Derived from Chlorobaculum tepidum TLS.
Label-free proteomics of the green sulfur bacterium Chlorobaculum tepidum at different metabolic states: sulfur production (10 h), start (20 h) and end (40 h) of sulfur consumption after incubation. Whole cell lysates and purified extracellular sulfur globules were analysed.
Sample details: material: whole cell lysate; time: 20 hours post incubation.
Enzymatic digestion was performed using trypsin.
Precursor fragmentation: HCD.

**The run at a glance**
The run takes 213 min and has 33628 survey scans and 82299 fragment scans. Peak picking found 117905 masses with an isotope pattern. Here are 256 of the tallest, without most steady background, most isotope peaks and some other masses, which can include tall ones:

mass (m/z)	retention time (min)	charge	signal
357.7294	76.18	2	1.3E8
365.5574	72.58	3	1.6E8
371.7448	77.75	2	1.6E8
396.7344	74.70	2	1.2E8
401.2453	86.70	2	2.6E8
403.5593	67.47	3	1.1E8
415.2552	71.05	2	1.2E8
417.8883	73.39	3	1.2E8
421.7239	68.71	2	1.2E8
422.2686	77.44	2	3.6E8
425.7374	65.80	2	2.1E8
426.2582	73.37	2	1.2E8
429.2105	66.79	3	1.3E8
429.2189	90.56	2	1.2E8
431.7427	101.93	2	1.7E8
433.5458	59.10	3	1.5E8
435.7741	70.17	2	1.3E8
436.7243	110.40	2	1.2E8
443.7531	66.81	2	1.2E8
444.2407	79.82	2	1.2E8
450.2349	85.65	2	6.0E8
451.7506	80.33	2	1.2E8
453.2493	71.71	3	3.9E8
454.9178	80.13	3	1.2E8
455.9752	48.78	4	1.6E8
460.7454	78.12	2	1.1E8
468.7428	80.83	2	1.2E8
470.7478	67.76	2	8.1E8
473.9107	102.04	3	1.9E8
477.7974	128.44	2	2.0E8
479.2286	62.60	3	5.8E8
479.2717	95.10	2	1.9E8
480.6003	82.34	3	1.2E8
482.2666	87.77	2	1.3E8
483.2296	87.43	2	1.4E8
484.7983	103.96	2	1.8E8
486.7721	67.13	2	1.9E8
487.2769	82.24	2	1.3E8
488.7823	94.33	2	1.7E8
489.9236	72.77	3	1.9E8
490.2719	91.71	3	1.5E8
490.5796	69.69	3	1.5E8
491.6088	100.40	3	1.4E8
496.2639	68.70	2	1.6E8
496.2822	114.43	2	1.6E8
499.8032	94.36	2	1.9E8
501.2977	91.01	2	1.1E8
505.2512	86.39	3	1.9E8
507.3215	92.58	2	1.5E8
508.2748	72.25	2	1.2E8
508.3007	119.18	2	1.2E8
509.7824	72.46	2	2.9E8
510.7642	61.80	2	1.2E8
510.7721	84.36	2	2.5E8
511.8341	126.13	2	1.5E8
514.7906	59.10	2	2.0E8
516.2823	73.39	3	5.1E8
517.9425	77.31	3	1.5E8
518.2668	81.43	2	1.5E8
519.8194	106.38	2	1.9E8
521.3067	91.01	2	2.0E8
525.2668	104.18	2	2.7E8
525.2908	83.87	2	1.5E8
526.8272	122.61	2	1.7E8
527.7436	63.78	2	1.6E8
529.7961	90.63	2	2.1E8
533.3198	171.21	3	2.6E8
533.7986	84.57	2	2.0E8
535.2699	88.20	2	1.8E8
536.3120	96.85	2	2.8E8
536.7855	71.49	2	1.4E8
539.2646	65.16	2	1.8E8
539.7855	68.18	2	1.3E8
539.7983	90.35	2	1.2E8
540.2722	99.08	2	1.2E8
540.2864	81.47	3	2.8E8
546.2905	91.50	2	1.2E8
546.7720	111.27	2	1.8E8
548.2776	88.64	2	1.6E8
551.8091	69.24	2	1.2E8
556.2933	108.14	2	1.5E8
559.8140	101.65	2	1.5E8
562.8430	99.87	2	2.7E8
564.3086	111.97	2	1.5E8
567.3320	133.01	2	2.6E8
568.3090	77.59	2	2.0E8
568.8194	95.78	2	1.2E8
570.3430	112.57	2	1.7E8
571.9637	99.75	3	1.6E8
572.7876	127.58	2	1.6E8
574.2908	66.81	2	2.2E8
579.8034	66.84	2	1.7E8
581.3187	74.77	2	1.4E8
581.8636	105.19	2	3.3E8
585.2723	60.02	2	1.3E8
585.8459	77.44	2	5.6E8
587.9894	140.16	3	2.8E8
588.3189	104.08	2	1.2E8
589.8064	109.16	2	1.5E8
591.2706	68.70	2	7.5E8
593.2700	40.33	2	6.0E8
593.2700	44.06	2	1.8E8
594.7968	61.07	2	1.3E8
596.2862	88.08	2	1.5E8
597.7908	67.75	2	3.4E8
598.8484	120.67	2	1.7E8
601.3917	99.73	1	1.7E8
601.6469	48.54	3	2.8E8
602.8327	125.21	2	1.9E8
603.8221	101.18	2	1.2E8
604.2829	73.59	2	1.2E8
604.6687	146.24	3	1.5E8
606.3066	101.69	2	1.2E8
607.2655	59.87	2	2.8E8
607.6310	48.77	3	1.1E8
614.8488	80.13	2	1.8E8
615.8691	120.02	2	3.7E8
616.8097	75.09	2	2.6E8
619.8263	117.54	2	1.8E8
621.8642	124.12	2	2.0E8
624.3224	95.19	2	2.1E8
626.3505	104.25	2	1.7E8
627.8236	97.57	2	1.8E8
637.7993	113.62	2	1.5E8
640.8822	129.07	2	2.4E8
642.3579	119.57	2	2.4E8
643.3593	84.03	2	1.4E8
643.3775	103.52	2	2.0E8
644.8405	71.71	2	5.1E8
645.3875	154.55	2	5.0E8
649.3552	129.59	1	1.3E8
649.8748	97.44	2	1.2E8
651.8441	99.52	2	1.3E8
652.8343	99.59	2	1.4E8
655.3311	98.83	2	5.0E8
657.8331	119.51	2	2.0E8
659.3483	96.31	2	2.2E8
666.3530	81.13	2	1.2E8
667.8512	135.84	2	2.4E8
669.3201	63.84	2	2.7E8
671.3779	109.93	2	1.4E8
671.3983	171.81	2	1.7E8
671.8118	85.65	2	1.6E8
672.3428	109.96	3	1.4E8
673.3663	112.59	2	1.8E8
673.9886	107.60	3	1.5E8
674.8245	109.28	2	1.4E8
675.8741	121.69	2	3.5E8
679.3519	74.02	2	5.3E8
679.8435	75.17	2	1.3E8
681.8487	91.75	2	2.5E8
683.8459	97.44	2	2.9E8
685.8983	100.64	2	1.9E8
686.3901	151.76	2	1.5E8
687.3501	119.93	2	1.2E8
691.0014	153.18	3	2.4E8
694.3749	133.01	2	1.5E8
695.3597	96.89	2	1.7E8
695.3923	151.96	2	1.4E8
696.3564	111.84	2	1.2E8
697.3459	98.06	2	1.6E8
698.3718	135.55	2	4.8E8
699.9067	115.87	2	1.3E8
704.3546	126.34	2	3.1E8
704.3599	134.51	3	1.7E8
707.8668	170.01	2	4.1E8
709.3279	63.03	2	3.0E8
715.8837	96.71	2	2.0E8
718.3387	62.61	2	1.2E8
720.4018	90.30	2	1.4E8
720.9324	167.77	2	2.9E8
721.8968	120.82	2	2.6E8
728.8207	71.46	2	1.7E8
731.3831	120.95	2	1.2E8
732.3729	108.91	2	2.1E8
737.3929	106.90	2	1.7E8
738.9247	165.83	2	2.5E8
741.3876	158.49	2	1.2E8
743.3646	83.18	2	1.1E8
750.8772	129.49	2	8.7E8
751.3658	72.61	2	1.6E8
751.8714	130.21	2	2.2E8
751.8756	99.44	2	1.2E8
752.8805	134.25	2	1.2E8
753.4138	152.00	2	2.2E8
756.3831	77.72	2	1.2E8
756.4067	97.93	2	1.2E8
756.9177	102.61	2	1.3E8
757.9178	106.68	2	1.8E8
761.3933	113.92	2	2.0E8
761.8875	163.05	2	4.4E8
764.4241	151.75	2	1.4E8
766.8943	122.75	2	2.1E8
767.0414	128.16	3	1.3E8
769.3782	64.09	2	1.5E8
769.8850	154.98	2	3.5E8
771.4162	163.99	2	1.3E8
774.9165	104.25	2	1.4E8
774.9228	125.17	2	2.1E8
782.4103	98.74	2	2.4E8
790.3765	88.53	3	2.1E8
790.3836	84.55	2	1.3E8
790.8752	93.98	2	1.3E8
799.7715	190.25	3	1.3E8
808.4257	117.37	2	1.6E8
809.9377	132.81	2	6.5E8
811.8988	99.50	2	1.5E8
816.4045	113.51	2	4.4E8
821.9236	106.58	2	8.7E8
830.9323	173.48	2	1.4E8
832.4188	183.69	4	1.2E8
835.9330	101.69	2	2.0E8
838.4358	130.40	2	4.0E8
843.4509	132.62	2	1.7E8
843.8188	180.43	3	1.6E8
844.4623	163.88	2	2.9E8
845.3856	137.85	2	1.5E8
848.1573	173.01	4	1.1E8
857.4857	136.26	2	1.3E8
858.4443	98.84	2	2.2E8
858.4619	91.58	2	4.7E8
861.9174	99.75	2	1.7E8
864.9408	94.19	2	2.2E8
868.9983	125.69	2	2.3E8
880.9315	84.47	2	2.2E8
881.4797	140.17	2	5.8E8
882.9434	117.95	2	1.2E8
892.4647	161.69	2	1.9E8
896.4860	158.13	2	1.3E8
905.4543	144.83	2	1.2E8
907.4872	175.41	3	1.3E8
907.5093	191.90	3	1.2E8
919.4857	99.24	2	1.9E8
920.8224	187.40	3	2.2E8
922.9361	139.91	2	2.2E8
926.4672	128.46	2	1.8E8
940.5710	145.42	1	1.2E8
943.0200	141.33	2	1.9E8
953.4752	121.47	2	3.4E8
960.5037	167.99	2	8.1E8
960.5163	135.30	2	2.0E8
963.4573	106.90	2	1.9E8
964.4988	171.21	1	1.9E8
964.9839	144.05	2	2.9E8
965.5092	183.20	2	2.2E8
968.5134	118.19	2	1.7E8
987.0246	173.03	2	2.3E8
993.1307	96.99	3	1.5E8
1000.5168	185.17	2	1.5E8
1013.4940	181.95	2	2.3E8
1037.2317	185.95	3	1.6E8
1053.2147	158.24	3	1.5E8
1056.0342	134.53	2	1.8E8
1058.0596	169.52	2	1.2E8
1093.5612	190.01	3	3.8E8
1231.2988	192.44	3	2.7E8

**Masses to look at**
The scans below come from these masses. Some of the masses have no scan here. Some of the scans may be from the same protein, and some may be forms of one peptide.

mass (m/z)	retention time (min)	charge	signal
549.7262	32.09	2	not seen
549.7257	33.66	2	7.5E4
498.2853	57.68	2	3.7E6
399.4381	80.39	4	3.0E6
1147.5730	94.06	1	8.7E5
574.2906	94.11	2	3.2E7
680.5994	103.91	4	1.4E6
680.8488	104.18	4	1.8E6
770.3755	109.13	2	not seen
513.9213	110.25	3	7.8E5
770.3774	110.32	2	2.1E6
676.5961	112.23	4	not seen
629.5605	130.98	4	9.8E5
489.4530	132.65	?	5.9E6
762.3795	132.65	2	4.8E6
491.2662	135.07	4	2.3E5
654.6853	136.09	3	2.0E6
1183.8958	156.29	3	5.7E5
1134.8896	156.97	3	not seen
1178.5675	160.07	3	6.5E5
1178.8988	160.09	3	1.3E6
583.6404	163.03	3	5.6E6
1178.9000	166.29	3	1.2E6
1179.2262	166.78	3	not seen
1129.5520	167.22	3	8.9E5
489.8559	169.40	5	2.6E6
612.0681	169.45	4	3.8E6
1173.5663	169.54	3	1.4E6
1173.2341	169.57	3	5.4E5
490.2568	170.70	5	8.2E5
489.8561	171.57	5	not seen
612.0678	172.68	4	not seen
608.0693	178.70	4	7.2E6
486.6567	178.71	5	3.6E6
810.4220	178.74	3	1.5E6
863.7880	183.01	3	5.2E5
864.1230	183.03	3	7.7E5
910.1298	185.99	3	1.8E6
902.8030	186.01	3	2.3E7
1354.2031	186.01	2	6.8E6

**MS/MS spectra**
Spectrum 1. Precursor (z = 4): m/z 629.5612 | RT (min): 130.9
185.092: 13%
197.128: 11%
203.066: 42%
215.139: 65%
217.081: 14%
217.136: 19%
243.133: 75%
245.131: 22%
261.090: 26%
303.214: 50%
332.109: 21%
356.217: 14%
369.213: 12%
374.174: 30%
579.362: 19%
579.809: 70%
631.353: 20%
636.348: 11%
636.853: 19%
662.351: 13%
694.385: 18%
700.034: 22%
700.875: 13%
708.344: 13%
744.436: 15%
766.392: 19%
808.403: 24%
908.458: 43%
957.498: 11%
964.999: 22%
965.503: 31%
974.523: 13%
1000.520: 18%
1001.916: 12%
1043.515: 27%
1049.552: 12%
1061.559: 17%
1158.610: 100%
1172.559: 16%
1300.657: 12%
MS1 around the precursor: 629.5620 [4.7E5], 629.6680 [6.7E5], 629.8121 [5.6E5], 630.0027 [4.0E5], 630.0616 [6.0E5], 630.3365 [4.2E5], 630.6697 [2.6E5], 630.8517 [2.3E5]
Call: SDESPALSLSIDKESFDDYIKR (0.99)
Matched peaks:
y2	303.214
y4	579.362
y5	694.385
y8	1043.515
y9	1172.559
y10	1300.657
y11++	708.344
y13++	808.403
y15++	908.458
y16++	964.999
y17++	1000.520
b2	203.066
b3	332.109
int(SPAL)	369.213
y16++ isotope	965.503
Likely also present: IELMELPSTEIVNDKR (3+, m/z 629.67): b2 243.133, b3 356.217, y5 631.353, y6 744.436, y8 974.523, y9 1061.559, y10 1158.610

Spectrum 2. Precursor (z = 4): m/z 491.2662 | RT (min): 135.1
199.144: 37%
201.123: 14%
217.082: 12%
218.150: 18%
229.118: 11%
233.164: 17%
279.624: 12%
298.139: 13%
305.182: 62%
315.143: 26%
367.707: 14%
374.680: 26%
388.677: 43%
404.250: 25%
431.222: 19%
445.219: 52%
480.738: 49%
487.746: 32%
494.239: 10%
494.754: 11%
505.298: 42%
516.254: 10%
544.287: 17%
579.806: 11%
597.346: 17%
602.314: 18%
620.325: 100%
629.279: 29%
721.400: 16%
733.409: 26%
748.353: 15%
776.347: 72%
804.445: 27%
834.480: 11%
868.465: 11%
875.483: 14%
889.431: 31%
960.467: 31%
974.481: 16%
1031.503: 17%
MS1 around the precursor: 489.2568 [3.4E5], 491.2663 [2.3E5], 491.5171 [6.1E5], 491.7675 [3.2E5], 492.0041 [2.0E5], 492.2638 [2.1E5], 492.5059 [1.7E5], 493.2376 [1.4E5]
Call: VVPAHHDAFLAAIDTVSAK (0.99)
Matched peaks:
y2	218.150
y3	305.182
y4	404.250
y5	505.298
y6	620.325
y7	733.409
y8	804.445
y9	875.483
b2	199.144
b9	974.481
b9++	487.746
b10++	544.287
b11++	579.806
y2-NH3	201.123
y6-H2O	602.314
int(DT)	217.082
int(ID)	229.118
int(PAHHDA)	629.279

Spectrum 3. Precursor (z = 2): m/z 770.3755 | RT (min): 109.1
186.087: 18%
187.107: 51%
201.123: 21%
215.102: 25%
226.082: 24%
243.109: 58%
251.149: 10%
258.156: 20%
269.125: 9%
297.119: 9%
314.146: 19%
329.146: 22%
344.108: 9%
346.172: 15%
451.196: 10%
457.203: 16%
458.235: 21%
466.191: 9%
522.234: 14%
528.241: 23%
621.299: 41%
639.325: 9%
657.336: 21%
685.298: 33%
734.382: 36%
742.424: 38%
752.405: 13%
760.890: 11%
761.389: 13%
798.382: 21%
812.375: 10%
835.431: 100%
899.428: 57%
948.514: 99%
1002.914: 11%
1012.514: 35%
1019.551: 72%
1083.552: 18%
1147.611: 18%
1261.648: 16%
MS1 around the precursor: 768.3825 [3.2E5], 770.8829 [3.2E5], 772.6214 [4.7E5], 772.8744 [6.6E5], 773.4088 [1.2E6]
Call: DVNQALTLYAEM(ox)R (0.99)
Matched peaks:
y3	451.196
y4	522.234
y5	685.298
y6	798.382
y7	899.428
y8	1012.514
y9	1083.552
b2	215.102
b3	329.146
b4	457.203
b5	528.241
y2-CH4SO	258.156
y4-CH4SO	458.235
y5-CH4SO	621.299
y6-CH4SO	734.382
y7-CH4SO	835.431
y8-CH4SO	948.514
y9-CH4SO	1019.551
y10-CH4SO	1147.611
y11-CH4SO	1261.648
a2	187.107
int(NQA)	314.146

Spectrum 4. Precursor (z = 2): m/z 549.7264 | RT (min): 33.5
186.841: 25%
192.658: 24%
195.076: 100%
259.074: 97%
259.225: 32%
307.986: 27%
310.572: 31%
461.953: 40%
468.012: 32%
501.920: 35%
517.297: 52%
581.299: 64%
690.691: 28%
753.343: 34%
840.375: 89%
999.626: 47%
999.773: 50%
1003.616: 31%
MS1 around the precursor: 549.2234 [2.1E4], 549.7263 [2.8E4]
Call: (pyro)-QM(ox)SGDSTM(ox)VK (0.90)
Matched peaks:
y5	581.299
y7	753.343
y8	840.375
b2	259.074
y5-CH4SO	517.297
b2-CH4SO	195.076

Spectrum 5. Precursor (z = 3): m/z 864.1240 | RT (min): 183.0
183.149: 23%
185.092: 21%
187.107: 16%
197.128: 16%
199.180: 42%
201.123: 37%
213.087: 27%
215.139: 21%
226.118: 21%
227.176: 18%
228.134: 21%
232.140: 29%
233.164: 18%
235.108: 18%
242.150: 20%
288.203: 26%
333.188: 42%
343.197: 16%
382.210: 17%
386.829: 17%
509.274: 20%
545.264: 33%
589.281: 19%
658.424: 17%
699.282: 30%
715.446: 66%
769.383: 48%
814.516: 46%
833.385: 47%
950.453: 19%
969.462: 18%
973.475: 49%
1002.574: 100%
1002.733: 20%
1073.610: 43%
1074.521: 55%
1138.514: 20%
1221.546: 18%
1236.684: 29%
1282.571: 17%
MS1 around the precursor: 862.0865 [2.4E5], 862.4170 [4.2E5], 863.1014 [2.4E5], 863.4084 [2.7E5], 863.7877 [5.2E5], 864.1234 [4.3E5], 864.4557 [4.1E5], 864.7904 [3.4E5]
Call: IPDDEELKAAVTAYAGMVGGIVTLR as its M+1 isotope (0.90)
Matched peaks:
y2	288.203
y6	658.424
y7	715.446
y8	814.516
y10	1002.574
y11	1073.610
y12	1236.684
b6	699.282
a2	183.149
int(GGI)	228.134
int(AAV)	242.150
int(AAVT)	343.197

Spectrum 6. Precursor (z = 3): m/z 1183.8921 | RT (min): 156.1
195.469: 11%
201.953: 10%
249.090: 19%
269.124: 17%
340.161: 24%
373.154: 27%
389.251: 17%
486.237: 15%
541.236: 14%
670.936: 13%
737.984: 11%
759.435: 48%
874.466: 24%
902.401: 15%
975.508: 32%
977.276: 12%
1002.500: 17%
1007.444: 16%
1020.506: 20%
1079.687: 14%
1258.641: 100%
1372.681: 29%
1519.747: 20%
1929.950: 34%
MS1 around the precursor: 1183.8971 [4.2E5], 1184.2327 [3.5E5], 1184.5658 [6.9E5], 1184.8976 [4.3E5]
Call: M(ox)TGLSQSQASPM(ox)QIQPGNAAFNPWTDAALDTIR (0.90)
Matched peaks:
y3	389.251
y7	759.435
y8	874.466
y9	975.508
y11	1258.641
y12	1372.681
y13	1519.747
y18	1929.950
b2	249.090
b10	1007.444
y19-H2O++	1020.506
b9-H2O	902.401
int(PGN)	269.124
int(PGNA)	340.161
int(PM(ox)Q)	373.154
int(PM(ox)QI)	486.237

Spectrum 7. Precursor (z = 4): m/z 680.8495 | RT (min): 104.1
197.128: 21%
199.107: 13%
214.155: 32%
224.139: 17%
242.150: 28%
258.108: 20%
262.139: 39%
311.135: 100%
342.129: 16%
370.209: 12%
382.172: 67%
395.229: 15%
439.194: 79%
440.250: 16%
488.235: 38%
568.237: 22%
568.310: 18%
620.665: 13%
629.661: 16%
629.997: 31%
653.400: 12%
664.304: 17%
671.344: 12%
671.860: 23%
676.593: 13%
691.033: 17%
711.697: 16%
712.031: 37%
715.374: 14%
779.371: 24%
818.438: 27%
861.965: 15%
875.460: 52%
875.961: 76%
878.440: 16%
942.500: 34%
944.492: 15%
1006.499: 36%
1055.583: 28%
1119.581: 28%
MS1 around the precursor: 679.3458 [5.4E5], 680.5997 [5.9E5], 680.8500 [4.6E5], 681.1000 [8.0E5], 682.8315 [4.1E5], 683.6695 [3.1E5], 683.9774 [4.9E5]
Call: RPVELPERETVTVENHVM(ox)VPEDK as its M+1 isotope (0.50)
Matched peaks:
y2	262.139
y4	488.235
b14++	818.438
b15++	875.460
b16+++	629.661
b18+++	711.697
b16+++ isotope	629.997
b18+++ isotope	712.031
b15++ isotope	875.961

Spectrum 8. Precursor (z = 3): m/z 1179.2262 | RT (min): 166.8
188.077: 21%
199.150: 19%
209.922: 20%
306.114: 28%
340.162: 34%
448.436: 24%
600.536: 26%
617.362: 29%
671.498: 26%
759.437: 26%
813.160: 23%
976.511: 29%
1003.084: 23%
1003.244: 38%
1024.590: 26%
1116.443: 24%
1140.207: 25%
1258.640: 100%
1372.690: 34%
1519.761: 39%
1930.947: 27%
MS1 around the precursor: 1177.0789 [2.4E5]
Call: M(ox)TGLSQSQASPMQIQPGN(deam)AAFNPWTDAALDTIR as its M+1 isotope (0.50)
Matched peaks:
y5	617.362
y7	759.437
y11	1258.640
y12	1372.690
y13	1519.761
y18	1930.947
b3	306.114

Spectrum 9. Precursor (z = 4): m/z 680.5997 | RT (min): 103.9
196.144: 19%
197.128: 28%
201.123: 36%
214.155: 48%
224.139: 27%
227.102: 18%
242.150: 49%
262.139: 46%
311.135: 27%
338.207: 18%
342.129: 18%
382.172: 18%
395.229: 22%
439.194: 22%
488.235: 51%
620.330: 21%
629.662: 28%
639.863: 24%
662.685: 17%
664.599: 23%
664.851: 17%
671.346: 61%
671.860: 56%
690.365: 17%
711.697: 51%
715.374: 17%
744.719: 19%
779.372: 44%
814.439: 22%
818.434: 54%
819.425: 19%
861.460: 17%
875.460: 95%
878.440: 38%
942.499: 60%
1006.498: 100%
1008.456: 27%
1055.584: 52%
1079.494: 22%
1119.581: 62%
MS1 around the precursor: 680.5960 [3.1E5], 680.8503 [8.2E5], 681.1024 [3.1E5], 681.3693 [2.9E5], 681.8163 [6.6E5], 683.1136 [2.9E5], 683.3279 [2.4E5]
Call: RPVELPERETVTVENHVM(ox)VPEDK (0.90)
Matched peaks:
y2	262.139
y4	488.235
b14++	818.434
b15++	875.460
b16+++	629.662
b17+++	662.685
b18+++	711.697
b19+++	744.719
p-CH4SO++++	664.599
int(PED)	342.129
p-CH4SO++++ isotope	664.851
Likely also present: QLIGAVTNM(ox)IER (2+, m/z 680.87): b2 242.150, y6 779.372, y7 878.440, y9 1006.498, y10 1119.581

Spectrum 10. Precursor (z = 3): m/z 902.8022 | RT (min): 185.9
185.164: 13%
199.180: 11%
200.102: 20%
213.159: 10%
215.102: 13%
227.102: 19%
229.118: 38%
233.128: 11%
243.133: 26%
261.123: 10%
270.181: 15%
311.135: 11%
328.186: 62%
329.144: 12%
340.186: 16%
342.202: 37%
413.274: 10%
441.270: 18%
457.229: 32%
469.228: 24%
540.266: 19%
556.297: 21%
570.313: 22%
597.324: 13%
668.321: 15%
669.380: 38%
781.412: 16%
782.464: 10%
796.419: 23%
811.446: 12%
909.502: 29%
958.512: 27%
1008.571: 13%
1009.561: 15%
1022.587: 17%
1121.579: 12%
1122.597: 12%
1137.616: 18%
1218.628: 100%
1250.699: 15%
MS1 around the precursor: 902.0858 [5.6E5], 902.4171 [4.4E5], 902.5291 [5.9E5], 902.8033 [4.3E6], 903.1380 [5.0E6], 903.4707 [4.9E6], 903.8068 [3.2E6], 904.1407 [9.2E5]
Call: GVLATAYLDGVAAGTQPYFYNLFVR (0.60)
Matched peaks:
y6	811.446
y7	958.512
y8	1121.579
y9	1218.628
b3	270.181

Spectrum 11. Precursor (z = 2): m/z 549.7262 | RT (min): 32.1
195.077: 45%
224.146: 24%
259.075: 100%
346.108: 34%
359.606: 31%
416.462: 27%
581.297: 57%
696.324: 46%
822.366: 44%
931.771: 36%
Call: (pyro)-QM(ox)SGDSTM(ox)VK (0.90)
Matched peaks:
y5	581.297
y6	696.324
b2	259.075
b3	346.108
y8-H2O	822.366
b2-CH4SO	195.077

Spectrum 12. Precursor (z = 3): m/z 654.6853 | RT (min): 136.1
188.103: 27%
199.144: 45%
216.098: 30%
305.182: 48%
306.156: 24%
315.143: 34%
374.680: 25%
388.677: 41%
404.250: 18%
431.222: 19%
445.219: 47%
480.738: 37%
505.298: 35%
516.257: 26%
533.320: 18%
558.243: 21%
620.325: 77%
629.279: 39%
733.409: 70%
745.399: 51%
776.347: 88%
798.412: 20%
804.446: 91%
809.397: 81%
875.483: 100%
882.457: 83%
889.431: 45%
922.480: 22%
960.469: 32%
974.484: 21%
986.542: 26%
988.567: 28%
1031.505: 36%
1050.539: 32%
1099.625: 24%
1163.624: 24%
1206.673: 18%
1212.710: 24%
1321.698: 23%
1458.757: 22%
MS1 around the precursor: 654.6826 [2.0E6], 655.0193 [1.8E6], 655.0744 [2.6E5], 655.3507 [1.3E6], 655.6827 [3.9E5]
Same neutral mass as scan 2, in a different charge state. Shared peaks include that scan's b9, y3, y4, y5, y6, y7, y8 and y9.
Call: VVPAHHDAFLAAIDTVSAK (0.99)
Matched peaks:
y3	305.182
y4	404.250
y5	505.298
y6	620.325
y7	733.409
y8	804.446
y9	875.483
y10	988.567
y12	1206.673
y13	1321.698
y14	1458.757
y15++	798.412
y17++	882.457
b2	199.144
b9	974.484
b8-H2O	809.397
int(PAH)	306.156
int(PAHHD)	558.243
int(PAHHDA)	629.279

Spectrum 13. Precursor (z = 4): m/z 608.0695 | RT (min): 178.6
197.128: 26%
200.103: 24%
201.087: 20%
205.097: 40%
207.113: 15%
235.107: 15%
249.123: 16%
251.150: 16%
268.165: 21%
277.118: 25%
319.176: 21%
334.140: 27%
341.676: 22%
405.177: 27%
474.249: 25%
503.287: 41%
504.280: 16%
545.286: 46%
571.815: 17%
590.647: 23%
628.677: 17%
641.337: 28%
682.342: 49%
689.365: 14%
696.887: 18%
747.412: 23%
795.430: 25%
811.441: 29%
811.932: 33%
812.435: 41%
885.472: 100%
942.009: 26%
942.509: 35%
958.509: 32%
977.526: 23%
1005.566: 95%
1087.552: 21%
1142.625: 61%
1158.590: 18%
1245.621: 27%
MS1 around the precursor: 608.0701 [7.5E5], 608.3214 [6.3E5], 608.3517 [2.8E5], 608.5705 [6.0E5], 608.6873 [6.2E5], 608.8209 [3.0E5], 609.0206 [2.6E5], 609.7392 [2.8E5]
Call: AAGFEALFETHIHPLLHAMAPR (0.99)
Matched peaks:
y4	474.249
y5	545.286
y6	682.342
y6++	341.676
y7	795.430
y9	1005.566
y9++	503.287
y10	1142.625
y10++	571.815
y12++	696.887
y13++	747.412
y14++	811.932
y15++	885.472
y15+++	590.647
y16++	942.009
y17++	977.526
b3	200.103
int(EA)	201.087
int(GF)	205.097
int(FE-CO)	249.123
int(HI)	251.150
int(FE)	277.118
int(GFE)	334.140
int(AGFE)	405.177
y14++ isotope	812.435
y16++ isotope	942.509

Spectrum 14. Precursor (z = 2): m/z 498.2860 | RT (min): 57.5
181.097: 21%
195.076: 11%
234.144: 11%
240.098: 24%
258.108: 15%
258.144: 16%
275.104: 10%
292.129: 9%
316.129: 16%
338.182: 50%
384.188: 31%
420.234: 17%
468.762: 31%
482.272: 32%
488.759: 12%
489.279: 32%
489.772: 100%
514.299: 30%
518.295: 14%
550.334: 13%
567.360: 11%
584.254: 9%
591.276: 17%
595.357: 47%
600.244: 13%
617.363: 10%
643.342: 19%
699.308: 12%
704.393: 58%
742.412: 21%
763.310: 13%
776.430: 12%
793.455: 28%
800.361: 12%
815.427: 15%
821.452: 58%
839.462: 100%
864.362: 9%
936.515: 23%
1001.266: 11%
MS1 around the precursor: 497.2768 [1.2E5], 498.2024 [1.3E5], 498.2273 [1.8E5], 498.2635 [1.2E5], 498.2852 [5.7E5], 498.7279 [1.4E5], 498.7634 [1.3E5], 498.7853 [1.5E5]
Call: RPVELPER (0.99)
Matched peaks:
y4	514.299
y5	643.342
y6	742.412
y7	839.462
y7++	420.234
b4	482.272
b5	595.357
b7	821.452
y3-NH3	384.188
a5	567.360
a7	793.455
p-H2O++	489.279
p-NH3++	489.772

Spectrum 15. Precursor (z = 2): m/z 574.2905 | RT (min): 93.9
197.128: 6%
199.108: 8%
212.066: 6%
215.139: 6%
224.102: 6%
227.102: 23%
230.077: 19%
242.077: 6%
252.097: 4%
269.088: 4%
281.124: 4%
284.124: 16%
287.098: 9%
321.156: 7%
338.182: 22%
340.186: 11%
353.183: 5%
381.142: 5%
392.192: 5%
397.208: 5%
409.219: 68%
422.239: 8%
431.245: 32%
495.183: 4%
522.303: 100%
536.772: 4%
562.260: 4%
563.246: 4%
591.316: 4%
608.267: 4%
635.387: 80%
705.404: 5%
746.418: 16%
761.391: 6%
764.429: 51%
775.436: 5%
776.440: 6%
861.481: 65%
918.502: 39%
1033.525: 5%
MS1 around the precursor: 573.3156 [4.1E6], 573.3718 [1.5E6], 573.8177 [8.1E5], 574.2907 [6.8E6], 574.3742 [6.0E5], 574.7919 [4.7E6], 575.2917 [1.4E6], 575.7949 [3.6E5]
Call: GGDGPELLAYR (0.99)
Matched peaks:
y2	338.182
y3	409.219
y4	522.303
y5	635.387
y6	764.429
y7	861.481
y7++	431.245
y8	918.502
y9	1033.525
b3	230.077
b4	287.098
y2-NH3	321.156
y3-NH3	392.192
y6-H2O	746.418
y7-H2O++	422.239
y10-H2O++	536.772
b3-H2O	212.066
b4-H2O	269.088
b6-H2O	495.183
b7-H2O	608.267
int(PE-CO)	199.108
int(PE)	227.102
int(GPE)	284.124
int(PEL)	340.186
int(GPEL)	397.208

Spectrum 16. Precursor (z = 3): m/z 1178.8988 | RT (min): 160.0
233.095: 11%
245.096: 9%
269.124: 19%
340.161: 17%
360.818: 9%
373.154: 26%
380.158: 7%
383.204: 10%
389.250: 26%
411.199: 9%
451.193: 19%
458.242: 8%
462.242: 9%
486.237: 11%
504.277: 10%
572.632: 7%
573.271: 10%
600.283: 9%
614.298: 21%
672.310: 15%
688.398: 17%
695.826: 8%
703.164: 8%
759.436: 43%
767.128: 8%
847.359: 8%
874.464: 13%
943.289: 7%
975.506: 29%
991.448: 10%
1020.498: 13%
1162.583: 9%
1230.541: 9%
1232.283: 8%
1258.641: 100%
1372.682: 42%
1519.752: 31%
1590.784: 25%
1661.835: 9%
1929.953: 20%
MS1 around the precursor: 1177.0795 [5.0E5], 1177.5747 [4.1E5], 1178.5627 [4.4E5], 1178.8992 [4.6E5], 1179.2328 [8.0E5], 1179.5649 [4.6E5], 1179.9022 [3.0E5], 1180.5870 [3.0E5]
Call: MTGLSQSQASPM(ox)QIQPGNAAFNPWTDAALDTIR as its M+1 isotope (0.85)
Matched peaks:
y3	389.250
y4	504.277
y6	688.398
y7	759.436
y8	874.464
y9	975.506
y11	1258.641
y12	1372.682
y13	1519.752
y14	1590.784
y15	1661.835
y18	1929.953
b2	233.095
b10	991.448
y19-H2O++	1020.498
b6-H2O	600.283
int(PM(ox))	245.096
int(PGN)	269.124
int(PGNA)	340.161
int(PM(ox)Q)	373.154
int(PGNAA)	411.199
int(PM(ox)QI)	486.237
int(PM(ox)QIQ)	614.298

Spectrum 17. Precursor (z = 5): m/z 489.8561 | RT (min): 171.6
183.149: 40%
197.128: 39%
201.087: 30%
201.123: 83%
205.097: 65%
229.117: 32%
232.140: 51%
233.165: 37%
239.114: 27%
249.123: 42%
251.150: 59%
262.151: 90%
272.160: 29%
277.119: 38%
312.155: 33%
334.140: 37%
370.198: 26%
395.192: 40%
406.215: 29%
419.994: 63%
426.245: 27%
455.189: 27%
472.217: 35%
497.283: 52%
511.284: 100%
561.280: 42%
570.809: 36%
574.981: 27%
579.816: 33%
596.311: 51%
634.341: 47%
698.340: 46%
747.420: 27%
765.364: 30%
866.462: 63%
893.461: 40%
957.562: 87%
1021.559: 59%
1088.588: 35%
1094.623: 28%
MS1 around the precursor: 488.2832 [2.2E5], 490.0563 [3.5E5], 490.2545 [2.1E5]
Relative to scan 13, the neutral mass is about 16.00 Da heavier. Shifted by that mass, divided by the ion's charge: that scan's y5 to 561.280, y6 to 698.340, y9 to 1021.559, y9++ to 511.284, y10++ to 579.816.
Call: AAGFEALFETHIHPLLHAM(ox)APR (0.90)
Matched peaks:
y5	561.280
y6	698.340
y7++	406.215
y9	1021.559
y9++	511.284
y10++	579.816
y15++	893.461
y4-CH4SO	426.245
y5-CH4SO	497.283
y6-CH4SO	634.341
y7-CH4SO	747.420
y9-CH4SO	957.562
y10-CH4SO	1094.623

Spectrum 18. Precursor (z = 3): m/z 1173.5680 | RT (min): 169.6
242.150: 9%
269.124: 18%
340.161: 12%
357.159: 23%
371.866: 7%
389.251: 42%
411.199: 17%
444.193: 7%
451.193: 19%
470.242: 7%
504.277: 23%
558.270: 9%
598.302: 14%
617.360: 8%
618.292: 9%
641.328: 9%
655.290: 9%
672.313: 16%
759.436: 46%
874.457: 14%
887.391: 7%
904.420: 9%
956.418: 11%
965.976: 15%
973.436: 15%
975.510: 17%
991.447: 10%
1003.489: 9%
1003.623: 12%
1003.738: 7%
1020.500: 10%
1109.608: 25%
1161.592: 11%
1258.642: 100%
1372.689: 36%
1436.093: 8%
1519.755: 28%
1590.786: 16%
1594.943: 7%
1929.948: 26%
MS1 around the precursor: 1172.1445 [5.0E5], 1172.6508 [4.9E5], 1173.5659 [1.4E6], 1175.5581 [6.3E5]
Call: MTGLSQSQASPMQIQPGNAAFNPWTDAALDTIR as its M+1 isotope (0.90)
Matched peaks:
y3	389.251
y4	504.277
y5	617.360
y7	759.436
y8	874.457
y9	975.510
y10	1161.592
y11	1258.642
y12	1372.689
y13	1519.755
y14	1590.786
y18	1929.948
b6	618.292
b9	904.420
b10	991.447
y19-H2O++	1020.500
b9-NH3	887.391
b10-H2O	973.436
int(QI)	242.150
int(PGN)	269.124
int(PGNA)	340.161
int(PMQ)	357.159
int(PGNAA)	411.199
int(SPMQ)	444.193
int(PMQI)	470.242
int(PGNAAF)	558.270
int(PMQIQ)	598.302

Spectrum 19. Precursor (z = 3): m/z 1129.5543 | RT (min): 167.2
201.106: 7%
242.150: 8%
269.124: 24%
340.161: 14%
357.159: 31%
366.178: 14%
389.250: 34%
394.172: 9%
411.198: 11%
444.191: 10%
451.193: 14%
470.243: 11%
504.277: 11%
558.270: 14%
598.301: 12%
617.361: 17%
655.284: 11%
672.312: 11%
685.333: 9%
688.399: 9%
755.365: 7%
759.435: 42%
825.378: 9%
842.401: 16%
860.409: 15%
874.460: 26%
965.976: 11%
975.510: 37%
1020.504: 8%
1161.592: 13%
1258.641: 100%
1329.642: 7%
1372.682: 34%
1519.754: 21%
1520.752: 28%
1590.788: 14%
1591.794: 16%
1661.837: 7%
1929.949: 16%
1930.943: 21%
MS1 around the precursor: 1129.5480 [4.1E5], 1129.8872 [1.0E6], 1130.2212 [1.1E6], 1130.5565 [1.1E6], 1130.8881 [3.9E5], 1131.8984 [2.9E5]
Compared with scan 6, the neutral mass is about 163.01 Da lighter. Recurring here: scan 6's y3, y7, y8, y9, y11, y12, y13 and y18.
Call: TGLSQSQASPMQIQPGNAAFNPWTDAALDTIR (0.99)
Matched peaks:
y3	389.250
y4	504.277
y5	617.361
y6	688.399
y7	759.435
y8	874.460
y9	975.510
y10	1161.592
y11	1258.641
y12	1372.682
y13	1519.754
y14	1590.788
y15	1661.837
y18	1929.949
b9	860.409
b13	1329.642
y19-H2O++	1020.504
b8-H2O	755.365
b9-H2O	842.401
int(QI)	242.150
int(PGN)	269.124
int(PGNA)	340.161
int(PMQ)	357.159
int(PGNAA)	411.198
int(SPMQ)	444.191
int(PMQI)	470.243
int(PGNAAF)	558.270
int(PMQIQ)	598.301
y13 isotope	1520.752
y14 isotope	1591.794
y18 isotope	1930.943

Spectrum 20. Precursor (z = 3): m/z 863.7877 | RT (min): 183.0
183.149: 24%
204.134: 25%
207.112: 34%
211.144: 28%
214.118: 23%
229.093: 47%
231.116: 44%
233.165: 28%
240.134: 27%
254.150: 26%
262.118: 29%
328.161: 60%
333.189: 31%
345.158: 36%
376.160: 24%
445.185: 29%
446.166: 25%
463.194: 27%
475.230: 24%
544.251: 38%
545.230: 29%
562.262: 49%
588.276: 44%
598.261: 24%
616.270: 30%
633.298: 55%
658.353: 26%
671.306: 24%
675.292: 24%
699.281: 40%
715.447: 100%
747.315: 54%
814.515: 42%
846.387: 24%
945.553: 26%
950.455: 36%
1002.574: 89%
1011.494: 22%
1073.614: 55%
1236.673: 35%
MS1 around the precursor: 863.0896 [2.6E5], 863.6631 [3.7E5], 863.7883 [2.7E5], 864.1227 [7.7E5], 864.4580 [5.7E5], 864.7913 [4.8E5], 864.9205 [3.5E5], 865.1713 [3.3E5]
Call: IPDDEELKAAVTAYAGMVGGIVTLR (0.90)
Matched peaks:
y7	715.447
y8	814.515
y9	945.553
y10	1002.574
y11	1073.614
y12	1236.673
b2	211.144
b6	699.281
b9	1011.494
a2	183.149
int(VGG)	214.118
int(GMVG)	345.158

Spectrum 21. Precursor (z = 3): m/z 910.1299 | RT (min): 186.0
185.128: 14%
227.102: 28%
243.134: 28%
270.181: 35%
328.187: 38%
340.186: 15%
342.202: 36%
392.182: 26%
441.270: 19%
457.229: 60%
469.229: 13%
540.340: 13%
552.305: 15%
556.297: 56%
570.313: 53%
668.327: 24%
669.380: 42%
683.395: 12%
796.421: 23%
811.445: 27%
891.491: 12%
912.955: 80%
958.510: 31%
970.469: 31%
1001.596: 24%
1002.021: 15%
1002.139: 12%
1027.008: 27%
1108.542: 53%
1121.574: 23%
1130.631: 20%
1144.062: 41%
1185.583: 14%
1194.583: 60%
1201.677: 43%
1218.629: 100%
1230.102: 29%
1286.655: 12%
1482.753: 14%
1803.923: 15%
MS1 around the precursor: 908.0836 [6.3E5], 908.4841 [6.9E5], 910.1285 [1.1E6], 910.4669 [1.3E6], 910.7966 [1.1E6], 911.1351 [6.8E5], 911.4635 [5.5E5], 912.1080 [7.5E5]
Call: GVLATAYLDGVAAGTQPYFYNLFVR + a sodium ion in place of a proton (+21.982 Da) (site open) (0.40)
Matched peaks:
y6	811.445
y7	958.510
y8	1121.574
y9	1218.629
y17++	970.469
y18++	1027.008
y19++	1108.542
y20++	1144.062
y21++	1194.583
y22++	1230.102
y23++	1286.655
b3	270.181
y21-H2O++	1185.583

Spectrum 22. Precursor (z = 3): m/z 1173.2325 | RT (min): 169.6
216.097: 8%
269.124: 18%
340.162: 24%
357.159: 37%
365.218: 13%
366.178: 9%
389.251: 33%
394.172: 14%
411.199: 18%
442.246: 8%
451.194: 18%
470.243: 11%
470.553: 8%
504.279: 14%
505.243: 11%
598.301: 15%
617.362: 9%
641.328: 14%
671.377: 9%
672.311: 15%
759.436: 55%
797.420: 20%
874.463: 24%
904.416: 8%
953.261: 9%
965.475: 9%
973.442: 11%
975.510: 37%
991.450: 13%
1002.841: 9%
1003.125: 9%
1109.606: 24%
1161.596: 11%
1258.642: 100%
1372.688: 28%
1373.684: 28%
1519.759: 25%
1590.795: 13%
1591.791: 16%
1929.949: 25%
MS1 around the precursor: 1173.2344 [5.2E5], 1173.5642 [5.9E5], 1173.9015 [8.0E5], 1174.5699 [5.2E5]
Compared with scan 6, the neutral mass is about 31.98 Da lighter. Recurring here: scan 6's y3, y7, y8, y9, y11, y12, y13 and y18.
Call: MTGLSQSQASPMQIQPGNAAFNPWTDAALDTIR (0.90)
Matched peaks:
y3	389.251
y4	504.279
y5	617.362
y7	759.436
y8	874.463
y9	975.510
y10	1161.596
y11	1258.642
y12	1372.688
y13	1519.759
y14	1590.795
y18	1929.949
y18++	965.475
b9	904.416
b10	991.450
y6-NH3	671.377
b10-H2O	973.442
int(SQ)	216.097
int(PGN)	269.124
int(PGNA)	340.162
int(PMQ)	357.159
int(PGNAA)	411.199
int(PMQI)	470.243
int(PMQIQ)	598.301
y12 isotope	1373.684
y14 isotope	1591.791

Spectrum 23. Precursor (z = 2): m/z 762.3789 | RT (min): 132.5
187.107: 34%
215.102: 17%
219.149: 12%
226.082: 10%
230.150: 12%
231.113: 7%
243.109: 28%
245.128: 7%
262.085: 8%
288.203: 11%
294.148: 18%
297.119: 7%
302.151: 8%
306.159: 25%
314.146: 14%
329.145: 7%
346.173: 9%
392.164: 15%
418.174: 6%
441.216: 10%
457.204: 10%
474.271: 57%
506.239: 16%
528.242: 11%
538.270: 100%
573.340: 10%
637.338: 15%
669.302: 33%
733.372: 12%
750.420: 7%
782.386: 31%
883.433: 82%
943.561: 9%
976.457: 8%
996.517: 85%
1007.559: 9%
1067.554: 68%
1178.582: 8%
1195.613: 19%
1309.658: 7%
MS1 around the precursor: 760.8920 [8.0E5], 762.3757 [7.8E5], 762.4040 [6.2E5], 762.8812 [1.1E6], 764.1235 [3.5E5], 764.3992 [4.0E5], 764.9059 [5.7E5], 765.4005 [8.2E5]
Against scan 3, this peptide measures about 15.99 Da lighter. Shared peaks include scan 3's b2, b3, b4 and b5. Moved by the same mass: that scan's y4 to 506.239, y5 to 669.302, y6 to 782.386, y7 to 883.433, y8 to 996.517.
Call: DVNQALTLYAEMR (0.99)
Matched peaks:
y2	306.159
y4	506.239
y5	669.302
y6	782.386
y7	883.433
y8	996.517
y9	1067.554
y10	1195.613
y11	1309.658
b2	215.102
b3	329.145
b4	457.204
b5	528.242
y3-NH3	418.174
y10-NH3	1178.582
a2	187.107
int(NQ)	243.109
int(NQA)	314.146
Likely also present: VGVNM(ox)GSLIVPFM(ox)K (2+, m/z 762.40): y2 294.148, y3 441.216, y4 538.270, y5 637.338, y6 750.420, y9 1007.559

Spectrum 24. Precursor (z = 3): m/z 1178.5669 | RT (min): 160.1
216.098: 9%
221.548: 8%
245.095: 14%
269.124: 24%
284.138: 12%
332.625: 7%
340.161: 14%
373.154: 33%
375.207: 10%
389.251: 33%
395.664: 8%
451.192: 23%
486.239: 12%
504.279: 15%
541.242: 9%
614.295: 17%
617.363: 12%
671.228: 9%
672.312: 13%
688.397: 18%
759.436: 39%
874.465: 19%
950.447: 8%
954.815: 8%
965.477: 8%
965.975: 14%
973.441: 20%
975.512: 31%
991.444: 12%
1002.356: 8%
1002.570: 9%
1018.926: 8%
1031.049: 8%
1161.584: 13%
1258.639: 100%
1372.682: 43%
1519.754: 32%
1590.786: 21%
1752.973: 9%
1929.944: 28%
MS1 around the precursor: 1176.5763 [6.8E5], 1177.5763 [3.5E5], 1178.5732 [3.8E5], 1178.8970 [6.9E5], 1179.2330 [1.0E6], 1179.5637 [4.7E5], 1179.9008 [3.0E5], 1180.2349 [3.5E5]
Against scan 6, the neutral mass is about 15.98 Da lighter. Recurring here: that scan's y3, y7, y8, y9, y11, y12, y13 and y18.
Call: MTGLSQSQASPM(ox)QIQPGNAAFNPWTDAALDTIR (0.90)
Matched peaks:
y3	389.251
y4	504.279
y5	617.363
y6	688.397
y7	759.436
y8	874.465
y9	975.512
y10	1161.584
y11	1258.639
y12	1372.682
y13	1519.754
y14	1590.786
y18	1929.944
y18++	965.477
b10	991.444
b10-H2O	973.441
int(SQ)	216.098
int(PM(ox))	245.095
int(PGN)	269.124
int(PW)	284.138
int(PGNA)	340.161
int(PM(ox)Q)	373.154
int(PM(ox)QI)	486.239
int(PM(ox)QIQ)	614.295
y18++ isotope	965.975

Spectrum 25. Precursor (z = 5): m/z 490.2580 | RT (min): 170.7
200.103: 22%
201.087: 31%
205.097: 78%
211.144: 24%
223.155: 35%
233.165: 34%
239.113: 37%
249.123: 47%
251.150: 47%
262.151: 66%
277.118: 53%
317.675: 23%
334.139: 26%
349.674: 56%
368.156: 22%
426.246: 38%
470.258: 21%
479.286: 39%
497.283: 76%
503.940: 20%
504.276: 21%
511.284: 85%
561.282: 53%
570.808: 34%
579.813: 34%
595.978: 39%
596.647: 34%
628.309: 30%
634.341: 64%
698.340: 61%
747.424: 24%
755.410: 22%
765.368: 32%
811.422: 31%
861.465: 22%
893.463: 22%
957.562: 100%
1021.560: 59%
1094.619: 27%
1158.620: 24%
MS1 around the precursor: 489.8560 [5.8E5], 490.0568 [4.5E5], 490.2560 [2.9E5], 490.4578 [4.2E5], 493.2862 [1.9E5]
Call: AAGFEALFETHIHPLLHAM(ox)APR as its M+2 isotope (0.90)
Matched peaks:
y5	561.282
y6	698.340
y6++	349.674
y7	811.422
y9	1021.560
y9++	511.284
y10	1158.620
y10++	579.813
y12+++	470.258
y13++	755.410
y13+++	503.940
y15++	893.463
y15+++	595.978
b3	200.103
y4-CH4SO	426.246
y5-CH4SO	497.283
y6-CH4SO	634.341
y6-CH4SO++	317.675
y7-CH4SO	747.424
y9-CH4SO	957.562
y9-CH4SO++	479.286
y10-CH4SO	1094.619
y15-CH4SO++	861.465
int(GFE)	334.139
int(ETH)	368.156
y13+++ isotope	504.276

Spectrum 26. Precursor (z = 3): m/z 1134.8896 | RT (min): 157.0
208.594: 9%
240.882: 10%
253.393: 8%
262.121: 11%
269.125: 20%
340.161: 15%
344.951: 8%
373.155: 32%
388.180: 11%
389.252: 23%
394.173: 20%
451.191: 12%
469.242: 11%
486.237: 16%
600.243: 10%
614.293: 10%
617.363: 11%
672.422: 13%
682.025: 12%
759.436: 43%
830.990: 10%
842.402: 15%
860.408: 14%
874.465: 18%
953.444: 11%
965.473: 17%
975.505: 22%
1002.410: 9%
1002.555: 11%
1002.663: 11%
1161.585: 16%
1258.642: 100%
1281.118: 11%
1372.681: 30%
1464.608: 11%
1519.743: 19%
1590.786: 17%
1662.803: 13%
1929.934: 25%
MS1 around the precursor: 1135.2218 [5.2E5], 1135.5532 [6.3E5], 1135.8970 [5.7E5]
Against scan 19, the neutral mass is about 16.01 Da heavier. The peaks in common include scan 19's y8, y9, y10, y11, y12, y13, y14 and y18.
Call: TGLSQSQASPM(ox)QIQPGNAAFNPWTDAALDTIR (0.90)
Matched peaks:
y3	389.252
y5	617.363
y7	759.436
y8	874.465
y9	975.505
y10	1161.585
y11	1258.642
y12	1372.681
y13	1519.743
y14	1590.786
y18	1929.934
y18++	965.473
b9	860.408
b5-H2O	469.242
b9-H2O	842.402
int(PGN)	269.125
int(PGNA)	340.161
int(PM(ox)Q)	373.155
int(PM(ox)QI)	486.237
int(PM(ox)QIQ)	614.293

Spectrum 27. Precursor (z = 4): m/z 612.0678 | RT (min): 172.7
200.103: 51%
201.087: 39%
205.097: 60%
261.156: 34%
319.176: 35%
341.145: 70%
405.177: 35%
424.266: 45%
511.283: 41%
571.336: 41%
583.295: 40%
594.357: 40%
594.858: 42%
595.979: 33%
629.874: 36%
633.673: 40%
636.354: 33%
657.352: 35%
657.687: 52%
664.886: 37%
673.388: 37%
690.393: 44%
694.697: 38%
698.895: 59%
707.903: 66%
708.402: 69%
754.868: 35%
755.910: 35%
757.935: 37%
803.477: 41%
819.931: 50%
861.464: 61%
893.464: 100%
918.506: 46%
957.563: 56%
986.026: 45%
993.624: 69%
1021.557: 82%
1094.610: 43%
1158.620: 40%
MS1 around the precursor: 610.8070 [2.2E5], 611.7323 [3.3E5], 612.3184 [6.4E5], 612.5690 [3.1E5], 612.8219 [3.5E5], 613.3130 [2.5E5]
The same neutral mass as scan 17, at another charge. Shared peaks include that scan's y9, y9++ and y15++.
Call: AAGFEALFETHIHPLLHAM(ox)APR (0.90)
Matched peaks:
y9	1021.557
y9++	511.283
y10	1158.620
y11++	636.354
y14++	819.931
y15++	893.464
y15+++	595.979
y16+++	633.673
y17+++	657.352
b3	200.103
y9-CH4SO	957.563
y15-CH4SO++	861.464
int(AGFE)	405.177
y17+++ isotope	657.687
Likely also present: RIPGFPIVLHGASSVPQDLVQM(ox)INAHGGK (5+, m/z 611.73): y3 261.156, b4 424.266, b5 571.336, y6 583.295, b9 993.624

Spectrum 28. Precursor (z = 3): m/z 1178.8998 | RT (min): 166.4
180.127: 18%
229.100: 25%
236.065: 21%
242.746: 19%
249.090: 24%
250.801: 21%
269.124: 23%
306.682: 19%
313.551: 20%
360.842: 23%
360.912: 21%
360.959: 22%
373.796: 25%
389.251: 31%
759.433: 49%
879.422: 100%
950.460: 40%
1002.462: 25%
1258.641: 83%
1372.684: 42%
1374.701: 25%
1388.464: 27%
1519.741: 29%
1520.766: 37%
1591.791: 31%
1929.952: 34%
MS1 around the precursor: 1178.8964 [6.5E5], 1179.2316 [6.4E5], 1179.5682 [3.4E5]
Call: M(ox)TGLSQSQASPMQIQPGNAAFNPWTDAALDTIR as its M+1 isotope (0.50) / MTGLSQSQASPM(ox)QIQPGNAAFNPWTDAALDTIR as its M+1 isotope (0.10)
Matched peaks (first sequence):
y3	389.251
y7	759.433
y11	1258.641
y12	1372.684
y13	1519.741
y18	1929.952
b2	249.090
y16-H2O++	879.422
int(PM)	229.100
int(PGN)	269.124

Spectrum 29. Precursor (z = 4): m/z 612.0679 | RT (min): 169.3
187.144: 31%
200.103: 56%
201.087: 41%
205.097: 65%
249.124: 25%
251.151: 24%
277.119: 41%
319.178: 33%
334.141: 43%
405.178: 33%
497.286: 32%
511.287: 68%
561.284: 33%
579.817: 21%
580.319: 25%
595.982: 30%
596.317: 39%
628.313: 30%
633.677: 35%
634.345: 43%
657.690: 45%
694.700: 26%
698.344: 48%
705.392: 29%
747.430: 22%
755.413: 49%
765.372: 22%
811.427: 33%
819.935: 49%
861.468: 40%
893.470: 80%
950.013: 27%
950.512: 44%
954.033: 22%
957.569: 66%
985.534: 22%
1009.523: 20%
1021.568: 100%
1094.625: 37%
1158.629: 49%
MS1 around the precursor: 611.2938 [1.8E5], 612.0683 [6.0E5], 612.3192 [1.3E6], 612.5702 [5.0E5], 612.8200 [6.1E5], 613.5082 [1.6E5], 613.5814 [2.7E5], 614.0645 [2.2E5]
Same precursor as scan 27, but 3 min earlier. Shared peaks include scan 27's b3, y9, y9++, y10, y14++, y15++, y15+++ and y16+++.
Call: AAGFEALFETHIHPLLHAM(ox)APR (0.99)
Matched peaks:
y5	561.284
y6	698.344
y7	811.427
y9	1021.568
y9++	511.287
y10	1158.629
y10++	579.817
y13++	755.413
y14++	819.935
y15++	893.470
y15+++	595.982
y16++	950.013
y16+++	633.677
y17++	985.534
b3	200.103
y5-CH4SO	497.286
y6-CH4SO	634.345
y7-CH4SO	747.430
y9-CH4SO	957.569
y10-CH4SO	1094.625
y15-CH4SO++	861.468
int(EA)	201.087
int(GF)	205.097
int(FE-CO)	249.124
int(HI)	251.151
int(FE)	277.119
int(GFE)	334.141
int(AGFE)	405.178
y10++ isotope	580.319
y15+++ isotope	596.317
y16++ isotope	950.512

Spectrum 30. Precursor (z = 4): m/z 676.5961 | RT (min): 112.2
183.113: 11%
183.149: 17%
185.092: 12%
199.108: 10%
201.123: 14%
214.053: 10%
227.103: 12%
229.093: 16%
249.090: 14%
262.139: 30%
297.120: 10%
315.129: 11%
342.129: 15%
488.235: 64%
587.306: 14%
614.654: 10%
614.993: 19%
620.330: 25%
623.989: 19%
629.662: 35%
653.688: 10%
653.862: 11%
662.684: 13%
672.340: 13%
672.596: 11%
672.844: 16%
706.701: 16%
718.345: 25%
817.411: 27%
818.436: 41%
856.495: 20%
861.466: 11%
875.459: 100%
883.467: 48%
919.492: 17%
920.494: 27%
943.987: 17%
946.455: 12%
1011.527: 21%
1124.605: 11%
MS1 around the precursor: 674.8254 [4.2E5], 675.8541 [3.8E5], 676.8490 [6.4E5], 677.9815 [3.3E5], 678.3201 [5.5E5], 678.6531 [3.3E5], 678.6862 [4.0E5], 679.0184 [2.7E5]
Against scan 9, this peptide measures about 16.01 Da lighter. Shared peaks include that scan's b14++, b15++, b16+++, b17+++, y2 and y4.
Call: RPVELPERETVTVENHVMVPEDK (0.90)
Matched peaks:
y2	262.139
y4	488.235
y5	587.306
y6	718.345
y7	817.411
b11++	653.862
b14++	818.436
b15++	875.459
b16++	943.987
b16+++	629.662
b17+++	662.684
p-NH3++++	672.340
int(TV-H2O)	183.113
int(PE-CO)	199.108
int(TV)	201.123
int(PE)	227.103
int(PED)	342.129
p-NH3++++ isotope	672.596
p-NH3++++ 2nd isotope	672.844

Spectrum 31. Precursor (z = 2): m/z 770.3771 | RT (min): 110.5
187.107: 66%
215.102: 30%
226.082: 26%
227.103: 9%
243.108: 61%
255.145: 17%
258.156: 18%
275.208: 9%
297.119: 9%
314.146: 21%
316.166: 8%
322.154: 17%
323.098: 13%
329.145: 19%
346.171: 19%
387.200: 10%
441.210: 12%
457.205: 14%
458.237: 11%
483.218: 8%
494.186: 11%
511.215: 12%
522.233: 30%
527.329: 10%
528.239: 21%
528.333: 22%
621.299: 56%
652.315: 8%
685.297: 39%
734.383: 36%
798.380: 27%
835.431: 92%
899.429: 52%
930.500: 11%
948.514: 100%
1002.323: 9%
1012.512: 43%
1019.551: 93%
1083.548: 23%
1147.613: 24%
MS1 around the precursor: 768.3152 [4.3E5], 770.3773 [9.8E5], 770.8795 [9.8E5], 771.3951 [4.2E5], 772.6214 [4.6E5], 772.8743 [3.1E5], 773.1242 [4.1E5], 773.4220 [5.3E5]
The same precursor as scan 3. The peaks in common include that scan's b4, b5, y4, y5, y6, y7, y8 and y9.
Call: DVNQALTLYAEM(ox)R (0.99)
Matched peaks:
y2	322.154
y4	522.233
y5	685.297
y6	798.380
y7	899.429
y8	1012.512
y9	1083.548
b2	215.102
b3	329.145
b4	457.205
b5	528.239
y2-CH4SO	258.156
y3-CH4SO	387.200
y4-CH4SO	458.237
y5-CH4SO	621.299
y6-CH4SO	734.383
y7-CH4SO	835.431
y7-H2O++	441.210
y8-CH4SO	948.514
y9-CH4SO	1019.551
y10-CH4SO	1147.613
b5-NH3	511.215
a2	187.107
int(NQA)	314.146

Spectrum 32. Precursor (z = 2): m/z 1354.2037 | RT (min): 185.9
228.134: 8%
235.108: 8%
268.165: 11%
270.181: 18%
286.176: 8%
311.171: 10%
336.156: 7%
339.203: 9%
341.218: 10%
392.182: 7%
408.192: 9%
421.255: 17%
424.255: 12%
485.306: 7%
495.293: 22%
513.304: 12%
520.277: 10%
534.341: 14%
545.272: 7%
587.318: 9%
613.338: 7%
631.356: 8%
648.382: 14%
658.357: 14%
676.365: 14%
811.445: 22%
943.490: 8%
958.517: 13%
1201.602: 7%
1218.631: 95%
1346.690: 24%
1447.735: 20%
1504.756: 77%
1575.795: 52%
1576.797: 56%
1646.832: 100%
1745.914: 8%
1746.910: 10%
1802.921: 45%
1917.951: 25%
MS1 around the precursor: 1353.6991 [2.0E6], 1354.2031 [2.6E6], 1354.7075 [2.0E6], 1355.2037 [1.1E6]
Call: GVLATAYLDGVAAGTQPYFYNLFVR as its M+1 isotope (0.99)
Matched peaks:
y3	421.255
y4	534.341
y5	648.382
y6	811.445
y7	958.517
y9	1218.631
y10	1346.690
y11	1447.735
y12	1504.756
y13	1575.795
y14	1646.832
y15	1745.914
y16	1802.921
y17	1917.951
b3	270.181
b4	341.218
b6	513.304
b7	676.365
y5-NH3	631.356
y9-NH3	1201.602
b5-H2O	424.255
b6-H2O	495.293
b7-H2O	658.357
b10-H2O	943.490
a6	485.306
int(NL)	228.134
int(AY)	235.108
int(LAT-H2O)	268.165
int(LAT)	286.176
int(TAY)	336.156
int(YLD)	392.182
int(PYF)	408.192
y13 isotope	1576.797
y15 isotope	1746.910

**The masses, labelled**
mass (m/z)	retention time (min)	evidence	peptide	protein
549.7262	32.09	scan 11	(pyro)-QM(ox)SGDSTM(ox)VK	Uncharacterized protein (Q8KDY2)
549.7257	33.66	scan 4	(pyro)-QM(ox)SGDSTM(ox)VK	Uncharacterized protein (Q8KDY2)
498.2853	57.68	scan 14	RPVELPER	Uncharacterized protein (Q8KDY2)
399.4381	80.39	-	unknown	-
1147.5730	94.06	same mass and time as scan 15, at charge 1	GGDGPELLAYR	Uncharacterized protein (Q8KDY2)
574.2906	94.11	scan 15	GGDGPELLAYR	Uncharacterized protein (Q8KDY2)
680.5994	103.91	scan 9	RPVELPERETVTVENHVM(ox)VPEDK	Uncharacterized protein (Q8KDY2)
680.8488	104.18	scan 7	RPVELPERETVTVENHVM(ox)VPEDK as its M+1 isotope (uncertain)	Uncharacterized protein (Q8KDY2), if the peptide is right
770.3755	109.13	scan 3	DVNQALTLYAEM(ox)R	Uncharacterized protein (Q8KDY2)
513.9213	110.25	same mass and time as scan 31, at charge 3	DVNQALTLYAEM(ox)R	Uncharacterized protein (Q8KDY2)
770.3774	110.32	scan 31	DVNQALTLYAEM(ox)R	Uncharacterized protein (Q8KDY2)
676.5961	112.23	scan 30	RPVELPERETVTVENHVMVPEDK	Uncharacterized protein (Q8KDY2)
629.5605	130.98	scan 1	SDESPALSLSIDKESFDDYIKR	Uncharacterized protein (Q8KBA0)
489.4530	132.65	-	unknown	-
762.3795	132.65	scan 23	DVNQALTLYAEMR	Uncharacterized protein (Q8KDY2)
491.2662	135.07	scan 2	VVPAHHDAFLAAIDTVSAK	Uncharacterized protein (Q8KDY2)
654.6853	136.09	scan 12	VVPAHHDAFLAAIDTVSAK	Uncharacterized protein (Q8KDY2)
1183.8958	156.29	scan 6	M(ox)TGLSQSQASPM(ox)QIQPGNAAFNPWTDAALDTIR	Uncharacterized protein (Q8KDY2)
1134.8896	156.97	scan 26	TGLSQSQASPM(ox)QIQPGNAAFNPWTDAALDTIR	Uncharacterized protein (Q8KDY2)
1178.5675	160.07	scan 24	MTGLSQSQASPM(ox)QIQPGNAAFNPWTDAALDTIR	Uncharacterized protein (Q8KDY2)
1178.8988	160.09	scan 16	MTGLSQSQASPM(ox)QIQPGNAAFNPWTDAALDTIR as its M+1 isotope	Uncharacterized protein (Q8KDY2)
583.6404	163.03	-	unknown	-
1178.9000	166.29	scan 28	M(ox)TGLSQSQASPMQIQPGNAAFNPWTDAALDTIR as its M+1 isotope (only a guess)	Uncharacterized protein (Q8KDY2), if the peptide is right
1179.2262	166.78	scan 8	M(ox)TGLSQSQASPMQIQPGN(deam)AAFNPWTDAALDTIR as its M+1 isotope (only a guess)	Uncharacterized protein (Q8KDY2), if the peptide is right
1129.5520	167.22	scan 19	TGLSQSQASPMQIQPGNAAFNPWTDAALDTIR	Uncharacterized protein (Q8KDY2)
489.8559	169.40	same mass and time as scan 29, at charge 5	AAGFEALFETHIHPLLHAM(ox)APR	Uncharacterized protein (Q8KDY2)
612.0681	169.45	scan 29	AAGFEALFETHIHPLLHAM(ox)APR	Uncharacterized protein (Q8KDY2)
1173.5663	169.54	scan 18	MTGLSQSQASPMQIQPGNAAFNPWTDAALDTIR as its M+1 isotope	Uncharacterized protein (Q8KDY2)
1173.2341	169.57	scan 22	MTGLSQSQASPMQIQPGNAAFNPWTDAALDTIR	Uncharacterized protein (Q8KDY2)
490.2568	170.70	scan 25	AAGFEALFETHIHPLLHAM(ox)APR as its M+2 isotope	Uncharacterized protein (Q8KDY2)
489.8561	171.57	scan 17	AAGFEALFETHIHPLLHAM(ox)APR	Uncharacterized protein (Q8KDY2)
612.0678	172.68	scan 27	AAGFEALFETHIHPLLHAM(ox)APR	Uncharacterized protein (Q8KDY2)
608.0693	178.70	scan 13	AAGFEALFETHIHPLLHAMAPR	Uncharacterized protein (Q8KDY2)
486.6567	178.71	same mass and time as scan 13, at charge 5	AAGFEALFETHIHPLLHAMAPR	Uncharacterized protein (Q8KDY2)
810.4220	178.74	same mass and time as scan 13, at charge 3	AAGFEALFETHIHPLLHAMAPR	Uncharacterized protein (Q8KDY2)
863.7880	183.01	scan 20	IPDDEELKAAVTAYAGMVGGIVTLR	Uncharacterized protein (Q8KBA0)
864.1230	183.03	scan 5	IPDDEELKAAVTAYAGMVGGIVTLR as its M+1 isotope	Uncharacterized protein (Q8KBA0)
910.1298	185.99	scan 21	GVLATAYLDGVAAGTQPYFYNLFVR with a sodium ion in place of a proton (+21.982 Da); the site is not settled (only a guess)	Uncharacterized protein (Q8KDY2), if the peptide is right
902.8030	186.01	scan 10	GVLATAYLDGVAAGTQPYFYNLFVR (uncertain)	Uncharacterized protein (Q8KDY2), if the peptide is right
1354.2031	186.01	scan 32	GVLATAYLDGVAAGTQPYFYNLFVR as its M+1 isotope	Uncharacterized protein (Q8KDY2)

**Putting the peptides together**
- Scans 1, 5 and 20: 2 peptides of Uncharacterized protein (CT1889, Q8KBA0). These scans cover residues 118-142 and 186-207 of its 264 residues.
- Scans 2, 3, 4, 6, 9, 11, 12, 13, 14, 15, 16, 17, 18, 19, 22, 23, 24, 25, 26, 27, 29, 30, 31 and 32: 10 peptides of Uncharacterized protein (CT0912, Q8KDY2). These scans cover residues 1-65, 79-88, 96-120, 129-161 and 188-210 of its 320 residues. Scans 7, 8, 10, 21 and 28 may belong here too.